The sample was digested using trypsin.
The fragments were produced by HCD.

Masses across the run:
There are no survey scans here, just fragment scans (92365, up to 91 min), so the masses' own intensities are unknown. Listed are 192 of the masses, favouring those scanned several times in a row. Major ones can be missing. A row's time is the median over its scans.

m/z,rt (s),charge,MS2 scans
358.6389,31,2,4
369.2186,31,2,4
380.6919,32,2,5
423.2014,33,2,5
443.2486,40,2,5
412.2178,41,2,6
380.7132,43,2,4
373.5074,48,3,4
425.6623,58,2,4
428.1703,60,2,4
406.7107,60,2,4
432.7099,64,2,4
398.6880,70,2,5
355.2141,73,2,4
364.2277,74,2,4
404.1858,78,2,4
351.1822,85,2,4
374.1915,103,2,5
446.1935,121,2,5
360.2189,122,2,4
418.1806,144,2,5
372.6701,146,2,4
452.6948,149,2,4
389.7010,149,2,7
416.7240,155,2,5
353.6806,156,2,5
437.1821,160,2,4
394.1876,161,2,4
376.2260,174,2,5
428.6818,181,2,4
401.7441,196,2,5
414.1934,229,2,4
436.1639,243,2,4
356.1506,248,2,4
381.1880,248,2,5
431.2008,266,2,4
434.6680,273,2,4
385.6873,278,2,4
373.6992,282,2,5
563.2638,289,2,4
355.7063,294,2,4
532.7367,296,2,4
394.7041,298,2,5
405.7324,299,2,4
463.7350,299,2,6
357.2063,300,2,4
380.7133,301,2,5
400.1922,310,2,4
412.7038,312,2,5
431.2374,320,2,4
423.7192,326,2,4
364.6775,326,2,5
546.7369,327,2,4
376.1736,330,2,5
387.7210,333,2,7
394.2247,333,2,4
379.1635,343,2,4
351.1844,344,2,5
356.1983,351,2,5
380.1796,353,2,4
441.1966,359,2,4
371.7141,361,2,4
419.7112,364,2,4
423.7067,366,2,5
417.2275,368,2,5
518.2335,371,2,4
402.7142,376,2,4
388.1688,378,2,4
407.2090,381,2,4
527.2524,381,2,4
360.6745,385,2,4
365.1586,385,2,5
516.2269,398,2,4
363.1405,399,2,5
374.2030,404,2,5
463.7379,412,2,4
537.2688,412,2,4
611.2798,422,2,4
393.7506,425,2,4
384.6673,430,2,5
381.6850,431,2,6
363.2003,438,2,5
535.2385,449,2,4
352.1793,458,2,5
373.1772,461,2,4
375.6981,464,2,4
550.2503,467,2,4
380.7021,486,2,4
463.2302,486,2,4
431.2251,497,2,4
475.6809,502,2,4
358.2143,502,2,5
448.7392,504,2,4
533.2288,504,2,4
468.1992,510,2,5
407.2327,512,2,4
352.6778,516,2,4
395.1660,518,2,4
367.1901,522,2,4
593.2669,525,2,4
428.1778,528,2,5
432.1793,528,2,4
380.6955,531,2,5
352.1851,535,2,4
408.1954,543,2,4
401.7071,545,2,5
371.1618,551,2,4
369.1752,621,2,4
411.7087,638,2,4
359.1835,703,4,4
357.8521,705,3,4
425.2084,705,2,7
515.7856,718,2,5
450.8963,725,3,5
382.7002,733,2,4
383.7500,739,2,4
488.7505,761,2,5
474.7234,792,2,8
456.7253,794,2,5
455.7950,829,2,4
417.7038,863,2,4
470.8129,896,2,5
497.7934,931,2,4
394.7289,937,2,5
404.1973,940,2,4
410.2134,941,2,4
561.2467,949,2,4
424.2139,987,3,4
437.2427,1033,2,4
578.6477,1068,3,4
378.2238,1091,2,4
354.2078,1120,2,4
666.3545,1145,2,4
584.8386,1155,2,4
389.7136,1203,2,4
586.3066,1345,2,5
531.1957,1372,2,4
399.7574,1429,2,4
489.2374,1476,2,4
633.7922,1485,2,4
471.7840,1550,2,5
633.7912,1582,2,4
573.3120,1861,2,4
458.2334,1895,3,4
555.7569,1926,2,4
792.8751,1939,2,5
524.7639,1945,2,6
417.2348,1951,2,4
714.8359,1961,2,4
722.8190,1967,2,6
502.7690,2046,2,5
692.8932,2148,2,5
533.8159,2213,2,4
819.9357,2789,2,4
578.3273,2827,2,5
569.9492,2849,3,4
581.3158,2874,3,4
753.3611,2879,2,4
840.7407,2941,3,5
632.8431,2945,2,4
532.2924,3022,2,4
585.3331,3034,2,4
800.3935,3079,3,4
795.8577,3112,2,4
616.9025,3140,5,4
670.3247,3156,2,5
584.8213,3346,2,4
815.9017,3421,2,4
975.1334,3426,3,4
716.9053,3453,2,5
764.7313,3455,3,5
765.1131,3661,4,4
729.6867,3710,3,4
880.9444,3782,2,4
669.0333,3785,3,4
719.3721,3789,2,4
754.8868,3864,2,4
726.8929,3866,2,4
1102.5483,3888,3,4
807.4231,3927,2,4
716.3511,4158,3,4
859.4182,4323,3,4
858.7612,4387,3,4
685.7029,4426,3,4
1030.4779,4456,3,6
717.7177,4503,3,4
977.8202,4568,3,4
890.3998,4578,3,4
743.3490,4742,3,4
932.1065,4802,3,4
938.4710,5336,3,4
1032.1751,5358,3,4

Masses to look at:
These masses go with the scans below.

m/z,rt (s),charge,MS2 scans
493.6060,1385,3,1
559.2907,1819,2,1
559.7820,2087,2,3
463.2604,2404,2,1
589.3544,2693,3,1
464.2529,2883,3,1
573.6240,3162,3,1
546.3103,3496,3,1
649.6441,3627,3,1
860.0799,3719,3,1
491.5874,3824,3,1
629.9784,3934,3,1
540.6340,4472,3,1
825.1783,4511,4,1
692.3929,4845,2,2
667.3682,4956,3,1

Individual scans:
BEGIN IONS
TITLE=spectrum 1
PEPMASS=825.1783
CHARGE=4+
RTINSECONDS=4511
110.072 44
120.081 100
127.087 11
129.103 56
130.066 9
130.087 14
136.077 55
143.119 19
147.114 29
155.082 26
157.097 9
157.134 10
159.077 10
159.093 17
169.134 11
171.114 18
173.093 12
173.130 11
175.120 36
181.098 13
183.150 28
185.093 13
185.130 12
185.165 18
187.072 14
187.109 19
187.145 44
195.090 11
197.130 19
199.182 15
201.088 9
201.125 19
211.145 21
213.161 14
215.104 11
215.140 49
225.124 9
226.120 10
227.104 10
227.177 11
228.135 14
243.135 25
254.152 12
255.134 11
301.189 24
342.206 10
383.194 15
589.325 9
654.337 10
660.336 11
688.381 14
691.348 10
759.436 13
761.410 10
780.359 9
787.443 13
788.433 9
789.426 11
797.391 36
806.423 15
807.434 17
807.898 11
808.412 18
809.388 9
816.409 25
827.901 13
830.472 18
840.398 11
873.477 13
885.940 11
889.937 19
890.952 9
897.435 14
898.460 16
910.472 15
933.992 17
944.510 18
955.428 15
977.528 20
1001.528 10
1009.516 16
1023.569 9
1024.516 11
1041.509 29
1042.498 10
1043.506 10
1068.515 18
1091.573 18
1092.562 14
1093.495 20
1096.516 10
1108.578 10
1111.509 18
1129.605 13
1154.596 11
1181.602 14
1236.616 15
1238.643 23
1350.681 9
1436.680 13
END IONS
What it could be:
* LADMAHISGLVAAGVIPSPFDYADVVTTTTHK: medium, 65%
* anything else: very low, 35%
Ions assigned: H immonium at 110.072; F immonium at 120.081; y1-H2O at 129.103; y1-NH3 at 130.087; Y immonium at 136.077; y1 at 147.114; a2 at 157.134; b2 at 185.130; internal AGV at 228.135; b14 2+ at 654.337; y7 at 787.443; y16 2+ at 889.937; y9 at 1001.528; b10 at 1009.516; y19 2+ at 1024.516; b11 at 1108.578

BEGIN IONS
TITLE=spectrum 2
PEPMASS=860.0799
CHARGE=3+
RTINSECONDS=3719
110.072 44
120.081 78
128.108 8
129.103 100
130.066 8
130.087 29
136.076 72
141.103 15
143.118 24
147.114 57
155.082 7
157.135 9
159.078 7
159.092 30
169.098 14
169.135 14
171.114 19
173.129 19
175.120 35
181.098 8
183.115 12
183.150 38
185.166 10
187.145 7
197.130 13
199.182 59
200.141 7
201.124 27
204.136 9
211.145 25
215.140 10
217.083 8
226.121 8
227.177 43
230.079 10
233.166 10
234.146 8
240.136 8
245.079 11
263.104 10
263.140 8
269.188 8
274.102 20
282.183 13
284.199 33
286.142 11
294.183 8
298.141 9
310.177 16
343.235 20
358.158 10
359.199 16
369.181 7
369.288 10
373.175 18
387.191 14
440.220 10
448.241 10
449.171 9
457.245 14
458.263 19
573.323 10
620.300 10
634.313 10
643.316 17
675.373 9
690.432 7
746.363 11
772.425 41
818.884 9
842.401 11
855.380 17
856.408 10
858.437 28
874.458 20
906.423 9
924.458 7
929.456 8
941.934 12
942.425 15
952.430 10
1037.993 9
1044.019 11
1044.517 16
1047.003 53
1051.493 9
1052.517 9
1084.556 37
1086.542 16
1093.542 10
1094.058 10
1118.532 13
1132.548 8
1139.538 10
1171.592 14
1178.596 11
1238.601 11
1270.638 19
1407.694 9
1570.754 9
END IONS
What it could be:
* VTDGLPLAEGLDDGRDVPDADFYK: fairly high, 90%
Ions assigned: F immonium at 120.081; y1-H2O at 129.103; y1-NH3 at 130.087; Y immonium at 136.076; y1 at 147.114; a2 at 173.129; b2-H2O at 183.115; b2 at 201.124; internal PLA at 282.183; internal DGL at 286.142; b3-H2O at 298.141; y2 at 310.177; b4 at 373.175; internal TDGL at 387.191; y3-NH3 at 440.220; internal DADF at 449.171; y3 at 457.245; y5 at 643.316; y7 at 855.380; y16 2+ at 906.423; y17 2+ at 941.934; y19-H2O 2+ at 1037.993; y19 2+ at 1047.003; y9-H2O at 1051.493; b21-H2O 2+ at 1052.517

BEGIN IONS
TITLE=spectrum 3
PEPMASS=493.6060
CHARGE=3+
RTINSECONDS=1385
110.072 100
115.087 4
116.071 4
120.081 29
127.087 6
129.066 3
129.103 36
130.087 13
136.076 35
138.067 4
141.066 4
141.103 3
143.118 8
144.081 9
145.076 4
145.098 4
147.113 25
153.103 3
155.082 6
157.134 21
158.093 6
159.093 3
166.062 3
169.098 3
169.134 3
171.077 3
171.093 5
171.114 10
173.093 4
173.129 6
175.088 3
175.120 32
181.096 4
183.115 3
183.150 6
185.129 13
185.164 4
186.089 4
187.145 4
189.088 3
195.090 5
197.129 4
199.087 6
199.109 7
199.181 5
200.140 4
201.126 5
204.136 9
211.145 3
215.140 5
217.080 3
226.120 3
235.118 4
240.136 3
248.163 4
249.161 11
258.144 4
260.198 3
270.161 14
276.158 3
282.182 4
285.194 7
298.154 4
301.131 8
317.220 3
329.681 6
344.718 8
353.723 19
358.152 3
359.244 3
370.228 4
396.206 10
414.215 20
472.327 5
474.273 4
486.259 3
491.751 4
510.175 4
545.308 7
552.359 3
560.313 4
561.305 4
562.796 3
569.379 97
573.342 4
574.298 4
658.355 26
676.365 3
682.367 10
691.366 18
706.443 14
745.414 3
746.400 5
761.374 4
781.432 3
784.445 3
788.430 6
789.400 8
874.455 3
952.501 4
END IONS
What it could be:
* ALVATAGNVHAAVER: high, 99%
Ions assigned: H immonium at 110.072; a2 at 157.134; y1-NH3 at 158.093; y1 at 175.120; b2 at 185.129; y4 at 474.273; y5 at 545.308; y11 2+ at 562.796; y6 at 682.367; y7 at 781.432; y9 at 952.501

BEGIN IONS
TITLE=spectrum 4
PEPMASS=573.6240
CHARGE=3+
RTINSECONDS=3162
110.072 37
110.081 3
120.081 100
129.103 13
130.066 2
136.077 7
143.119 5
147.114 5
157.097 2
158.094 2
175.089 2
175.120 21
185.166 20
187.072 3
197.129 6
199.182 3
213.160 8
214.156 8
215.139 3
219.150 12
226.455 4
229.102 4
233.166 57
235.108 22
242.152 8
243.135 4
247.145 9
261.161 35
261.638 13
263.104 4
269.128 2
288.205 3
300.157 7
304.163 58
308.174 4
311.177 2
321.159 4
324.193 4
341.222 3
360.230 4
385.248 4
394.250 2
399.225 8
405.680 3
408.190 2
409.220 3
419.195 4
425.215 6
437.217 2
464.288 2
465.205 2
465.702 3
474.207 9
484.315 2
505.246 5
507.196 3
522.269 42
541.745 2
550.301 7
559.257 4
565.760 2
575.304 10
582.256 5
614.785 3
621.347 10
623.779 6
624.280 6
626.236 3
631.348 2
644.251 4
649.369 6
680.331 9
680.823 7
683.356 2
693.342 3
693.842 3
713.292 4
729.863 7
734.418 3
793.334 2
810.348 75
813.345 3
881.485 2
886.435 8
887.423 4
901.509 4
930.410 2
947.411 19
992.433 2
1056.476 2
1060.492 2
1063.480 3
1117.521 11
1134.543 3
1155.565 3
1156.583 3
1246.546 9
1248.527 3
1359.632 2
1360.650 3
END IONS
What it could be:
* IFVIEGLHPMYDER: high, 99%
Ions assigned: H immonium at 110.072; F immonium at 120.081; Y immonium at 136.077; y1-NH3 at 158.094; y1 at 175.120; internal VI-CO at 185.166; internal EG at 187.072; internal VI at 213.160; internal IE-CO at 215.139; internal FV-CO at 219.150; internal PM at 229.102; a2 at 233.166; internal IE at 243.135; internal FV at 247.145; b2 at 261.161; internal IEG at 300.157; y2 at 304.163; internal GLH at 308.174; b3 at 360.230; internal VIEG at 399.225; y6 2+ at 405.680; y3 at 419.195; internal EGLH at 437.217; y7-H2O 2+ at 465.205; y7-NH3 2+ at 465.702; y7 2+ at 474.207; internal PMYD at 507.196; y9 2+ at 559.257; y4 at 582.256; y10-H2O 2+ at 614.785; y10 2+ at 623.779; y10 2+ isotope at 624.280; y11 2+ at 680.331; y5 at 713.292; y12 2+ at 729.863; y6-NH3 at 793.334; y6 at 810.348; y7 at 947.411; y8 at 1060.492; y9 at 1117.521; y10 at 1246.546; y11 at 1359.632

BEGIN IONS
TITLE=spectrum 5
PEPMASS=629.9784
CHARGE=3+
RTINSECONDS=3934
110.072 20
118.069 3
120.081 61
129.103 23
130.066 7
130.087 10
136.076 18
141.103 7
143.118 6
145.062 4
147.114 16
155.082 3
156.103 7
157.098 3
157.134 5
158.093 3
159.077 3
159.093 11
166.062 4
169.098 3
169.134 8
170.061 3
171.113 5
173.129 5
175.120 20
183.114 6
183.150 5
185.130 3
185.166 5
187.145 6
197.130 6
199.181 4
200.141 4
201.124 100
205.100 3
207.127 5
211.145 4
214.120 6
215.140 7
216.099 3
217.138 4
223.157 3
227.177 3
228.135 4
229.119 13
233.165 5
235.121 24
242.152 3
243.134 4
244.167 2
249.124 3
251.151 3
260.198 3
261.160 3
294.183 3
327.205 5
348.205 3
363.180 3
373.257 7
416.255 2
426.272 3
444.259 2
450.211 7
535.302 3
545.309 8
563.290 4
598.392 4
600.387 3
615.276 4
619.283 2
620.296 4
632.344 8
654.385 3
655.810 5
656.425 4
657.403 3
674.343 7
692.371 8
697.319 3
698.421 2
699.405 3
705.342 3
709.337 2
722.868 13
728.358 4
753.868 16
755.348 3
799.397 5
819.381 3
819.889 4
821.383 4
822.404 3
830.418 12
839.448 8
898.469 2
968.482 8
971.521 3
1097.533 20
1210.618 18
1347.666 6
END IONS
What it could be:
* DISGAPHIEEFFGDVVR: high, 99%
Ions assigned: H immonium at 110.072; F immonium at 120.081; internal AP-CO at 141.103; internal SG at 145.062; y1-NH3 at 158.093; internal AP at 169.098; y1 at 175.120; a2 at 201.124; internal FG at 205.100; internal PH-CO at 207.127; internal IE-CO at 215.140; internal SGA at 216.099; internal HI-CO at 223.157; b2 at 229.119; internal PH at 235.121; internal IE at 243.134; internal HI at 251.151; internal PHI at 348.205; internal GAPH at 363.180; y3 at 373.257; y5 at 545.309; y11 2+ at 674.343; y6 at 692.371; y12 2+ at 722.868; y15 2+ at 830.418; y7 at 839.448; y8 at 968.482; y9 at 1097.533; y10 at 1210.618; y11 at 1347.666

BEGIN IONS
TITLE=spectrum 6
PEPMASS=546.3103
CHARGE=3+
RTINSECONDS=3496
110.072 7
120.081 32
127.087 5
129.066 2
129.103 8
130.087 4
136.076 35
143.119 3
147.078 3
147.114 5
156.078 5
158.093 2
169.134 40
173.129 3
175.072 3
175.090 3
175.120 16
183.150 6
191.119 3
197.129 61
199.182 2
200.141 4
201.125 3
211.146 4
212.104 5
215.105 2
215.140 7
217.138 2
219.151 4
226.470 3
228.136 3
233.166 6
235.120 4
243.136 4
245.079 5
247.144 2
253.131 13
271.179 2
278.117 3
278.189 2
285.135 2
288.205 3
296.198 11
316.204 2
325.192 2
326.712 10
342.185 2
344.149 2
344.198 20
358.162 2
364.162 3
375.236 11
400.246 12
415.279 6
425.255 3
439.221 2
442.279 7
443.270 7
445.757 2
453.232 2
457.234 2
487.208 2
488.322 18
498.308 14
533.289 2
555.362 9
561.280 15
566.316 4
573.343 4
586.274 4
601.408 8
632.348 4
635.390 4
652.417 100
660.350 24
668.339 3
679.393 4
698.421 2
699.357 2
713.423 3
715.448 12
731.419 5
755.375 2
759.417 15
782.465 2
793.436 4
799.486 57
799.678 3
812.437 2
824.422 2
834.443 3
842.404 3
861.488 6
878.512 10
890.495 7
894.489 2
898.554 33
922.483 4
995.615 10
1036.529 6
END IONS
What it could be:
* QRFEVVYNLLSIR: high, 99%
Ions assigned: F immonium at 120.081; Y immonium at 136.076; y1-NH3 at 158.093; y1 at 175.120; y2-NH3 at 271.179; y2 at 288.205; y3 at 375.236; b7-NH3 2+ at 453.232; y4 at 488.322; a4 at 533.289; b4 at 561.280; y5 at 601.408; b5 at 660.350; y6-NH3 at 698.421; y6 at 715.448; a6 at 731.419; b6 at 759.417; y7-NH3 at 861.488; y7 at 878.512; a7 at 894.489; b7 at 922.483; b8 at 1036.529

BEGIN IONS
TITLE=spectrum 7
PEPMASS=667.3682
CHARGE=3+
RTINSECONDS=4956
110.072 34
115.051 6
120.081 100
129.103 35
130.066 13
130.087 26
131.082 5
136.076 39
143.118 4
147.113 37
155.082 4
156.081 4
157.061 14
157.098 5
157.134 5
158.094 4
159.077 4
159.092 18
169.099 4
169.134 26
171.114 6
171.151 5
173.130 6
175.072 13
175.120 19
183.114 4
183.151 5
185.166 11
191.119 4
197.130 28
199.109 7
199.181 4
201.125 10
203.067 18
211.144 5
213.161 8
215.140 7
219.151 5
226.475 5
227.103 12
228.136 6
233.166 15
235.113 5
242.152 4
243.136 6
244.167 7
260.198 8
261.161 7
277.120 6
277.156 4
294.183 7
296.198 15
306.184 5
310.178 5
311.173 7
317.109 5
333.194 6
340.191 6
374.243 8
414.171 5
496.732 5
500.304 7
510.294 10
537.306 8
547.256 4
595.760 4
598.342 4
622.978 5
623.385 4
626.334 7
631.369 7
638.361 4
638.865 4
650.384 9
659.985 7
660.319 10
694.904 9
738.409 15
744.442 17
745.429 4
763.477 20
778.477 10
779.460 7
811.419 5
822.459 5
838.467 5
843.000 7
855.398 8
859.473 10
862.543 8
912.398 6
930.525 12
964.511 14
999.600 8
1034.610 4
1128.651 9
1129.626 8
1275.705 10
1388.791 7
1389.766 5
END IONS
What it could be:
* SDNPVVLFEHVLLYNLK: high, 99%
Ions assigned: H immonium at 110.072; F immonium at 120.081; y1-H2O at 129.103; y1-NH3 at 130.087; Y immonium at 136.076; y1 at 147.113; a2 at 175.072; b2 at 203.067; y2 at 260.198; internal PVV at 296.198; internal NPV at 311.173; b3 at 317.109; y3 at 374.243; y8 2+ at 500.304; y4 at 537.306; y10 2+ at 638.361; y10 2+ isotope at 638.865; y5 at 650.384; y11 2+ at 694.904; y12 2+ at 744.442; y6 at 763.477; y7 at 862.543; y8 at 999.600; y9 at 1128.651; y10 at 1275.705; y11 at 1388.791

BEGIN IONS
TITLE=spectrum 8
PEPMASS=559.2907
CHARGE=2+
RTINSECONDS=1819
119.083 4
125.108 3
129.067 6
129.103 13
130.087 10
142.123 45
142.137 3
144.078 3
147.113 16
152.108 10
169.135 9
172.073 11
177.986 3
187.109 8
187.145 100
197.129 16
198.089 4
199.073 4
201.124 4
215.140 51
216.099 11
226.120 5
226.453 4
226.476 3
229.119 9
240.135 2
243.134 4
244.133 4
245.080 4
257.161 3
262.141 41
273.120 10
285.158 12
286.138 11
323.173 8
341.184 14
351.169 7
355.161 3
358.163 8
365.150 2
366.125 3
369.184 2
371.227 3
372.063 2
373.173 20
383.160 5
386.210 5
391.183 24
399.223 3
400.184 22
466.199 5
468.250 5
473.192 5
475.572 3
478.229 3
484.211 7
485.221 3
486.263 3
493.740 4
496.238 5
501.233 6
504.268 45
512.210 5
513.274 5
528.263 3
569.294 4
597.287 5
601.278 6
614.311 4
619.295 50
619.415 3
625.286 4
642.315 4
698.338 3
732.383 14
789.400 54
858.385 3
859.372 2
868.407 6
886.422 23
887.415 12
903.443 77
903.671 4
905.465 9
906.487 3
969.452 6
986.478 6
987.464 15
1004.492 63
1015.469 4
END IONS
What it could be:
* ITNGLDLEDK: high, 99%
Ions assigned: y1-H2O at 129.103; y1-NH3 at 130.087; internal NG-CO at 144.078; y1 at 147.113; internal NG at 172.073; a2 at 187.145; b2-H2O at 197.129; internal TN-H2O at 198.089; internal LD-CO at 201.124; b2 at 215.140; internal TN at 216.099; internal LD at 229.119; internal LE at 243.134; y2-H2O at 244.133; internal ED at 245.080; y2 at 262.141; internal TNG at 273.120; internal NGL at 285.158; internal GLD at 286.138; internal DLE at 358.163; y3-H2O at 373.173; y3 at 391.183; internal GLDL at 399.223; internal NGLD at 400.184; internal DLED at 473.192; y4-H2O at 486.263; y9-H2O 2+ at 493.740; y4 at 504.268; b6-NH3 at 597.287; y5-H2O at 601.278; b6 at 614.311; y5 at 619.295; y6 at 732.383; y7 at 789.400; y8-NH3 at 886.422; y8 at 903.443; y9-H2O at 986.478; y9-NH3 at 987.464; y9 at 1004.492

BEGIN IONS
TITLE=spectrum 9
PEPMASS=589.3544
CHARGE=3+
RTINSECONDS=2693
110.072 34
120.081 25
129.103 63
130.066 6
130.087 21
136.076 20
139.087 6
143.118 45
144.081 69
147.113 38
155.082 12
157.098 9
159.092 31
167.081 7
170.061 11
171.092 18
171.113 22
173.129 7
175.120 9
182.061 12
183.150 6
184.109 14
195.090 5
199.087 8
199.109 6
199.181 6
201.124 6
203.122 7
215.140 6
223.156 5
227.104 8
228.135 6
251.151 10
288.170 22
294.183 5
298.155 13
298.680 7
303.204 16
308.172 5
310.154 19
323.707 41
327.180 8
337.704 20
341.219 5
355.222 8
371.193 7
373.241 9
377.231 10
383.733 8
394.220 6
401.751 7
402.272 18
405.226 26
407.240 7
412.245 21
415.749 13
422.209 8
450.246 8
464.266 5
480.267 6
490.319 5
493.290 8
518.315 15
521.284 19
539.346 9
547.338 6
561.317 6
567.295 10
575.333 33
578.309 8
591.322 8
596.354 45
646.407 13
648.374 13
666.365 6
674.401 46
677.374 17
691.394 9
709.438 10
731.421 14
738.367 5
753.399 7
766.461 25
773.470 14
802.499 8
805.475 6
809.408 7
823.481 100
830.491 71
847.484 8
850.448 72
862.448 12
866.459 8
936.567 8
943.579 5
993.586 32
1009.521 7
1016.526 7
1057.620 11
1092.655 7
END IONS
What it could be:
* PGLHIGVVGLGGLGHVGVK: high, 99%
Ions assigned: H immonium at 110.072; y1-H2O at 129.103; y1-NH3 at 130.087; internal GL-CO at 143.118; y1 at 147.113; b2 at 155.082; internal GV at 157.098; internal GL at 171.113; internal GH at 195.090; internal LH-CO at 223.156; internal GLG at 228.135; internal LH at 251.151; b6 2+ at 288.170; y6 2+ at 298.680; y3 at 303.204; internal GLH at 308.172; b7 2+ at 337.704; internal LGGL at 341.219; y7 2+ at 355.222; a4 at 377.231; y8 2+ at 383.733; y4 at 402.272; b4 at 405.226; internal HIGV at 407.240; y9 2+ at 412.245; b9 2+ at 415.749; a5 at 490.319; b5 at 518.315; a6 at 547.338; b6 at 575.333; y6 at 596.354; a7 at 646.407; b7 at 674.401; y7 at 709.438; y8 at 766.461; b8 at 773.470; a9 at 802.499; y9 at 823.481; b9 at 830.491; y10 at 936.567; b10 at 943.579; y11 at 993.586; b12 at 1057.620; y12 at 1092.655

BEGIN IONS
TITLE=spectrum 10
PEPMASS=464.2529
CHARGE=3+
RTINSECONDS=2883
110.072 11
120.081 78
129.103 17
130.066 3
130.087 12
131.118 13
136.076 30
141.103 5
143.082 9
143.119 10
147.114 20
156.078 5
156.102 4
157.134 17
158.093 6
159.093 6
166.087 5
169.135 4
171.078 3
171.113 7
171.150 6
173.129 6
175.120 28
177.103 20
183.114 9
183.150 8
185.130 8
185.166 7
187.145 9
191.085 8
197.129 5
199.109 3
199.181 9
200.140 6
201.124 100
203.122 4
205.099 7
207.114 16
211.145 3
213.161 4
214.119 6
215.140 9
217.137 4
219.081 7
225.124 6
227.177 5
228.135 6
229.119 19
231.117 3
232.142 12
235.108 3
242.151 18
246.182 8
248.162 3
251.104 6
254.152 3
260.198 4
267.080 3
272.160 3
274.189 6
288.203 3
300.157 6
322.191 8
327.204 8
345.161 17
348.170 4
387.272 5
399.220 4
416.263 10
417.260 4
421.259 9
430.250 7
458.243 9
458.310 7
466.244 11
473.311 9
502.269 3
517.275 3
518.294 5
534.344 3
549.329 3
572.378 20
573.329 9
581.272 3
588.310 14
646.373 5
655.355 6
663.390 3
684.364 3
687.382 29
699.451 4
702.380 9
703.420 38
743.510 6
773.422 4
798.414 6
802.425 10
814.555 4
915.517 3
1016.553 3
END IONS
What it could be:
* GFAVTIFHTELR: fairly high, 95%
Ions assigned: H immonium at 110.072; F immonium at 120.081; y1-NH3 at 158.093; y1 at 175.120; a2 at 177.103; b2 at 205.099; y2 at 288.203; y4 at 518.294; y5 at 655.355; y6 at 802.425; y7 at 915.517; y8 at 1016.553
Apparently also in the isolation window: ALDMNAAEDAIVR, charge 3, m/z 463.57; its peaks: b2 at 185.130; y2 at 274.189; b3 at 300.157; y3 at 387.272; y4 at 458.310; y6 at 702.380; y7 at 773.422

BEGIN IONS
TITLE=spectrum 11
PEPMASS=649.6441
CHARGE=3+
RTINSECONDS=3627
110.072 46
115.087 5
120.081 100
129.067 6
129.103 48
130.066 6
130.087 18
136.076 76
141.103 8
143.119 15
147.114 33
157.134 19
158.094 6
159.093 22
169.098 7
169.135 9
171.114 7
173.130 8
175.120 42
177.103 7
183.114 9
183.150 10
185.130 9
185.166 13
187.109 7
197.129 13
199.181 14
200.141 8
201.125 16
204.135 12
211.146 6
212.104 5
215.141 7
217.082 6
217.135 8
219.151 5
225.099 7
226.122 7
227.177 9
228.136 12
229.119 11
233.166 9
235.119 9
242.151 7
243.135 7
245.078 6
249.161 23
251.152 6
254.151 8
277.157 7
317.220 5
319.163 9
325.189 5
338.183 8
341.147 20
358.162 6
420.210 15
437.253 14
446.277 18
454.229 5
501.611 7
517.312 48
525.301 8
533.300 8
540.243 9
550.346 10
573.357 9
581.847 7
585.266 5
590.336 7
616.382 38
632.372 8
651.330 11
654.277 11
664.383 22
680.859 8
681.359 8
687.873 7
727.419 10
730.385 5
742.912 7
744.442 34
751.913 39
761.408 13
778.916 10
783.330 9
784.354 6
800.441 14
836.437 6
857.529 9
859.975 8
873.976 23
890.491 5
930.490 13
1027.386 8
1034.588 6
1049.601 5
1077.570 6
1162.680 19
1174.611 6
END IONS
What it could be:
* LLINYGFVDEENSYDR: fairly high, 90%
Ions assigned: F immonium at 120.081; Y immonium at 136.076; y1-NH3 at 158.094; y1 at 175.120; a2 at 199.181; b2 at 227.177; y4 at 540.243; y5 at 654.277; y6 at 783.330; y8 at 1027.386

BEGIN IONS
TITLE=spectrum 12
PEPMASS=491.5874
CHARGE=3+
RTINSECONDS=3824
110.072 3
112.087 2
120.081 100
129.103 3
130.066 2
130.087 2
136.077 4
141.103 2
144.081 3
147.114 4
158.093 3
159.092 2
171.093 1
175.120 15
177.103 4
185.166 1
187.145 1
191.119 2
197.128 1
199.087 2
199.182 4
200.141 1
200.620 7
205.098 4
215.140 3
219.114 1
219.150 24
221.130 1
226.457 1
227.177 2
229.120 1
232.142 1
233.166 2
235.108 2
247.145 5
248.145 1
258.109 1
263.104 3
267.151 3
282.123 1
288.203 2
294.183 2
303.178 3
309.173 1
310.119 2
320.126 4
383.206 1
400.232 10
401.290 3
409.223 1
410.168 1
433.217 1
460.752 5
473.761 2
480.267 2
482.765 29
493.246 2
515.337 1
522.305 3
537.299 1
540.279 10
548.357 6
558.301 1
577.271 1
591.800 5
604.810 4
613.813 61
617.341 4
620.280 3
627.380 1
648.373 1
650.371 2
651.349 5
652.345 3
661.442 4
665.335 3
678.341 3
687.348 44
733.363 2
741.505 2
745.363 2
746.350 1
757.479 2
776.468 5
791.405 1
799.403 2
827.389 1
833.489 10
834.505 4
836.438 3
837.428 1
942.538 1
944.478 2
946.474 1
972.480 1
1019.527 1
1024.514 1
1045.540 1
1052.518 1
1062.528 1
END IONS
What it could be:
* VFFDLTIGGTPAGR with a sodium ion in place of a proton (+21.982 Da); the site is not settled: fairly high, 90%
Ions assigned: R-NH3 immonium at 112.087; F immonium at 120.081; y1-NH3 at 158.093; y1 at 175.120; internal LT-CO at 187.145; internal LT-H2O at 197.128; y4 2+ at 200.620; internal LT at 215.140; a2 at 219.150; y2 at 232.142; b2 at 247.145; y3 at 303.178; y4-NH3 at 383.206; y4 at 400.232; y11 2+ at 540.279; y6 at 558.301; y12-H2O 2+ at 604.810; y12 2+ at 613.813; y13-H2O 2+ at 678.341; y13 2+ at 687.348; b6 at 745.363; y10 at 942.538; b9 at 972.480; y11-NH3 at 1062.528

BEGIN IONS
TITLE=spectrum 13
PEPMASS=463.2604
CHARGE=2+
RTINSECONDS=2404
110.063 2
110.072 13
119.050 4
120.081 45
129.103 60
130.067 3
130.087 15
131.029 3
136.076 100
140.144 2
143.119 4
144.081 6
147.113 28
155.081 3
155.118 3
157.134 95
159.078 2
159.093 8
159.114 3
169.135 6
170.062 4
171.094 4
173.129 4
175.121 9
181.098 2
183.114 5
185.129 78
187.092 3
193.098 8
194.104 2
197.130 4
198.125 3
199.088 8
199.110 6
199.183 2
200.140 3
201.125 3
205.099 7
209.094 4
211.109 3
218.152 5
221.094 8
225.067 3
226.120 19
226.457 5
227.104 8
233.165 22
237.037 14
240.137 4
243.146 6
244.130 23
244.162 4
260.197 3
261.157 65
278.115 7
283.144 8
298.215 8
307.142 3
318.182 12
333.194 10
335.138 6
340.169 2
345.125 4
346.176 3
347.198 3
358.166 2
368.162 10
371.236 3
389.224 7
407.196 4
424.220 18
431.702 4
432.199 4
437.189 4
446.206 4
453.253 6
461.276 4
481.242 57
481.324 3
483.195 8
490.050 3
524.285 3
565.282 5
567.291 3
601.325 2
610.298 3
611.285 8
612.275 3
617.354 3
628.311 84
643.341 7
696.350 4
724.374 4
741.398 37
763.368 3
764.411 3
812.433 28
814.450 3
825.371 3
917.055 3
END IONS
What it could be:
* LAIFGYNK: high, 99%
Ions assigned: F immonium at 120.081; y1-H2O at 129.103; y1-NH3 at 130.087; Y immonium at 136.076; y1 at 147.113; a2 at 157.134; b2 at 185.129; internal GY-CO at 193.098; internal GY-CO isotope at 194.104; internal FG at 205.099; internal GY at 221.094; y2-H2O at 243.146; y2-NH3 at 244.130; y2 at 261.157; internal YN at 278.115; b3 at 298.215; internal IFG at 318.182; internal GYN at 335.138; internal FGY at 368.162; y3-NH3 at 407.196; y3 at 424.220; y4 at 481.242; y5-NH3 at 611.285; y5 at 628.311; y6-NH3 at 724.374; y6 at 741.398; y7 at 812.433

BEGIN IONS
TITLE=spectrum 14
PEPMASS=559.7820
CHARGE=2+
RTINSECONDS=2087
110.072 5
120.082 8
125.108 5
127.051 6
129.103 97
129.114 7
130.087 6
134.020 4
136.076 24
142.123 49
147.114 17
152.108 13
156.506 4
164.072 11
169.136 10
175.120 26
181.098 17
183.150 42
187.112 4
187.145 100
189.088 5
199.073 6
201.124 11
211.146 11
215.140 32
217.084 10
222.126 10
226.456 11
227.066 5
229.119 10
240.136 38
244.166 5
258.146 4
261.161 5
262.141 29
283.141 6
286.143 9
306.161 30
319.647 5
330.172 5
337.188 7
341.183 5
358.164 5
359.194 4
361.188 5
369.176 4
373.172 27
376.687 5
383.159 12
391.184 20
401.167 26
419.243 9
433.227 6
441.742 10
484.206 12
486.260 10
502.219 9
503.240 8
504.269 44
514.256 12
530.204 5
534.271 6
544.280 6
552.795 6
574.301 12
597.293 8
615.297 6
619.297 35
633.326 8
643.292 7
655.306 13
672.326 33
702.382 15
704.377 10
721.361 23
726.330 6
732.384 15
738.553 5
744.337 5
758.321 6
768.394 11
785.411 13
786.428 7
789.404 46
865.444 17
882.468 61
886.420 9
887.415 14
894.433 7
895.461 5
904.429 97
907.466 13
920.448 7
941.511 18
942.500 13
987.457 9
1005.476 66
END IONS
Compared with scan 8, this peptide measures about 0.98 Da heavier. The peaks in common include scan 8's b2, y1, y2, y3, y4, y5, y6 and y7. Shifted by that mass: scan 8's b6 to 615.297, y8 to 904.429, y9 to 1005.476.
What it could be:
* ITN(+0.98)GLDLEDK: high, 99%
Ions assigned: y1-H2O at 129.103; y1-NH3 at 130.087; y1 at 147.114; a2 at 187.145; b2 at 215.140; y2 at 262.141; internal N(+0.98)GL at 286.143; b3 at 330.172; internal DLE at 358.164; b4-H2O at 369.176; y3-H2O at 373.172; y3 at 391.184; internal N(+0.98)GLD at 401.167; y4-H2O at 486.260; y9 2+ at 503.240; y4 at 504.269; b6-H2O at 597.293; b6 at 615.297; y5 at 619.297; y6 at 732.384; y7 at 789.404; y8-H2O at 886.420; y8 at 904.429; y9 at 1005.476

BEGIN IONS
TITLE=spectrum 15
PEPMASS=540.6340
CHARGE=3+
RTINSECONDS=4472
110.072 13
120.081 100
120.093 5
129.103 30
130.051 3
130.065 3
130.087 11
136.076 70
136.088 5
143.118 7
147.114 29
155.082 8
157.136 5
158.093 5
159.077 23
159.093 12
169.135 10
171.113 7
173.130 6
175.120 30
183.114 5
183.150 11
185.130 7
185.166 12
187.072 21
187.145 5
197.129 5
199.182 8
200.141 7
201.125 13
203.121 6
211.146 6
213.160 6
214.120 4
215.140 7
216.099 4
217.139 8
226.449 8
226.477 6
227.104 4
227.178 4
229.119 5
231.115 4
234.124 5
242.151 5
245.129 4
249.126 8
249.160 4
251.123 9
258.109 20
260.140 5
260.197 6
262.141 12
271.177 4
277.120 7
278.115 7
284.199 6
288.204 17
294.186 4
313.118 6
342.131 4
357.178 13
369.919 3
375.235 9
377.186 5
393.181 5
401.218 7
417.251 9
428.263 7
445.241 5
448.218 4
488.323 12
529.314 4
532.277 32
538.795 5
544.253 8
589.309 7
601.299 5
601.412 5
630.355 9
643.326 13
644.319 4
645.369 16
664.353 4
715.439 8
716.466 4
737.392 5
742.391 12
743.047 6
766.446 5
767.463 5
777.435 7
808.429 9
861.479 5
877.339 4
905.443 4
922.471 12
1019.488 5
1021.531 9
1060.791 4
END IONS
Compared with scan 6, this peptide measures about 17.03 Da lighter. Shared peaks include scan 6's y1, y2, y3, y4, y5 and y6. Shifted by that mass: that scan's b4 to 544.253, b5 to 643.326, b6 to 742.391, b7 to 905.443, b8 to 1019.488.
What it could be:
* (-17.03)-QRFEVVYNLLSIR: high, 99%
Ions assigned: F immonium at 120.081; Y immonium at 136.076; y1-NH3 at 158.093; y1 at 175.120; y2-NH3 at 271.177; y2 at 288.204; y3 at 375.235; internal VYN at 377.186; y4 at 488.323; b4 at 544.253; y5 at 601.412; b5 at 643.326; y6 at 715.439; b6 at 742.391; y7-NH3 at 861.479; b7 at 905.443; b8 at 1019.488

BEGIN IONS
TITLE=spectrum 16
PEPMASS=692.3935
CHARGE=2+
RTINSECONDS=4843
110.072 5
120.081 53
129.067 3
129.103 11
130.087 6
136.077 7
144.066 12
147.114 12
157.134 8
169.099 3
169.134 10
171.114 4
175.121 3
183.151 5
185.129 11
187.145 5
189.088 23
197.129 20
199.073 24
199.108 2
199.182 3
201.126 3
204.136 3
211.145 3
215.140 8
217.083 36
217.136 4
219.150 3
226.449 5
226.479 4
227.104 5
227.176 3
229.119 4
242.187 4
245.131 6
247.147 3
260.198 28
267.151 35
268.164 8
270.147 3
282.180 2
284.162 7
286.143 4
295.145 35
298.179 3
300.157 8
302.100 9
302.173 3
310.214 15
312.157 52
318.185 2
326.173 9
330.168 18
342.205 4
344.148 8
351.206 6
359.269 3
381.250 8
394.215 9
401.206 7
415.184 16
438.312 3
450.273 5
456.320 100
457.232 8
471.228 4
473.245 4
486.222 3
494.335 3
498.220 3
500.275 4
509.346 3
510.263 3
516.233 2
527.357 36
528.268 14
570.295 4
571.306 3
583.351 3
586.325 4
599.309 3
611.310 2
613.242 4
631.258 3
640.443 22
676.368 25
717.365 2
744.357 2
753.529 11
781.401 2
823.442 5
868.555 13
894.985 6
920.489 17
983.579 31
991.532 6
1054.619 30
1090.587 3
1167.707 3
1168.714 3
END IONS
What it could be:
* DTLADDLLAPVLK: high, 99%
Ions assigned: y1-H2O at 129.103; y1-NH3 at 130.087; y1 at 147.114; internal LA-CO at 157.134; internal AP at 169.099; internal PV-CO at 169.134; internal LA at 185.129; internal TL-CO at 187.145; a2 at 189.088; internal PV at 197.129; b2-H2O at 199.073; internal LL-CO at 199.182; internal DL-CO at 201.126; internal TL at 215.140; b2 at 217.083; internal LL at 227.176; internal DL at 229.119; y2-H2O at 242.187; y2 at 260.198; internal APV at 268.164; internal LAP at 282.180; internal LAD at 300.157; internal ADD at 302.100; a3 at 302.173; internal PVL at 310.214; b3-H2O at 312.157; b3 at 330.168; internal DLL at 342.205; internal DDL at 344.148; y3 at 359.269; internal LAPV at 381.250; b4 at 401.206; internal LADD at 415.184; y4-H2O at 438.312; y4 at 456.320; internal DDLL at 457.232; b5-H2O at 498.220; b5 at 516.233; y5 at 527.357; b6 at 631.258; y6 at 640.443; y7 at 753.529; y8 at 868.555; y9 at 983.579; y10 at 1054.619; y11 at 1167.707; y11 isotope at 1168.714

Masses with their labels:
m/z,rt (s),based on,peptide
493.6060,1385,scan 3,ALVATAGNVHAAVER
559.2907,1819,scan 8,ITNGLDLEDK
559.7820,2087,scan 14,ITN(+0.98)GLDLEDK
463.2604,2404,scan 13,LAIFGYNK
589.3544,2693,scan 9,PGLHIGVVGLGGLGHVGVK
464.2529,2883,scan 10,GFAVTIFHTELR
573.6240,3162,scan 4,IFVIEGLHPMYDER
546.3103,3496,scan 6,QRFEVVYNLLSIR
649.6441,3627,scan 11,LLINYGFVDEENSYDR
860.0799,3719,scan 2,VTDGLPLAEGLDDGRDVPDADFYK
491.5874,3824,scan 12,"VFFDLTIGGTPAGR and a sodium ion in place of a proton (+21.982 Da), position not fixed by the fragments"
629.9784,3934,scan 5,DISGAPHIEEFFGDVVR
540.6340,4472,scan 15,(-17.03)-QRFEVVYNLLSIR
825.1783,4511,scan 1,LADMAHISGLVAAGVIPSPFDYADVVTTTTHK (uncertain)
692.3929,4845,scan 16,DTLADDLLAPVLK
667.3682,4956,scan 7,SDNPVVLFEHVLLYNLK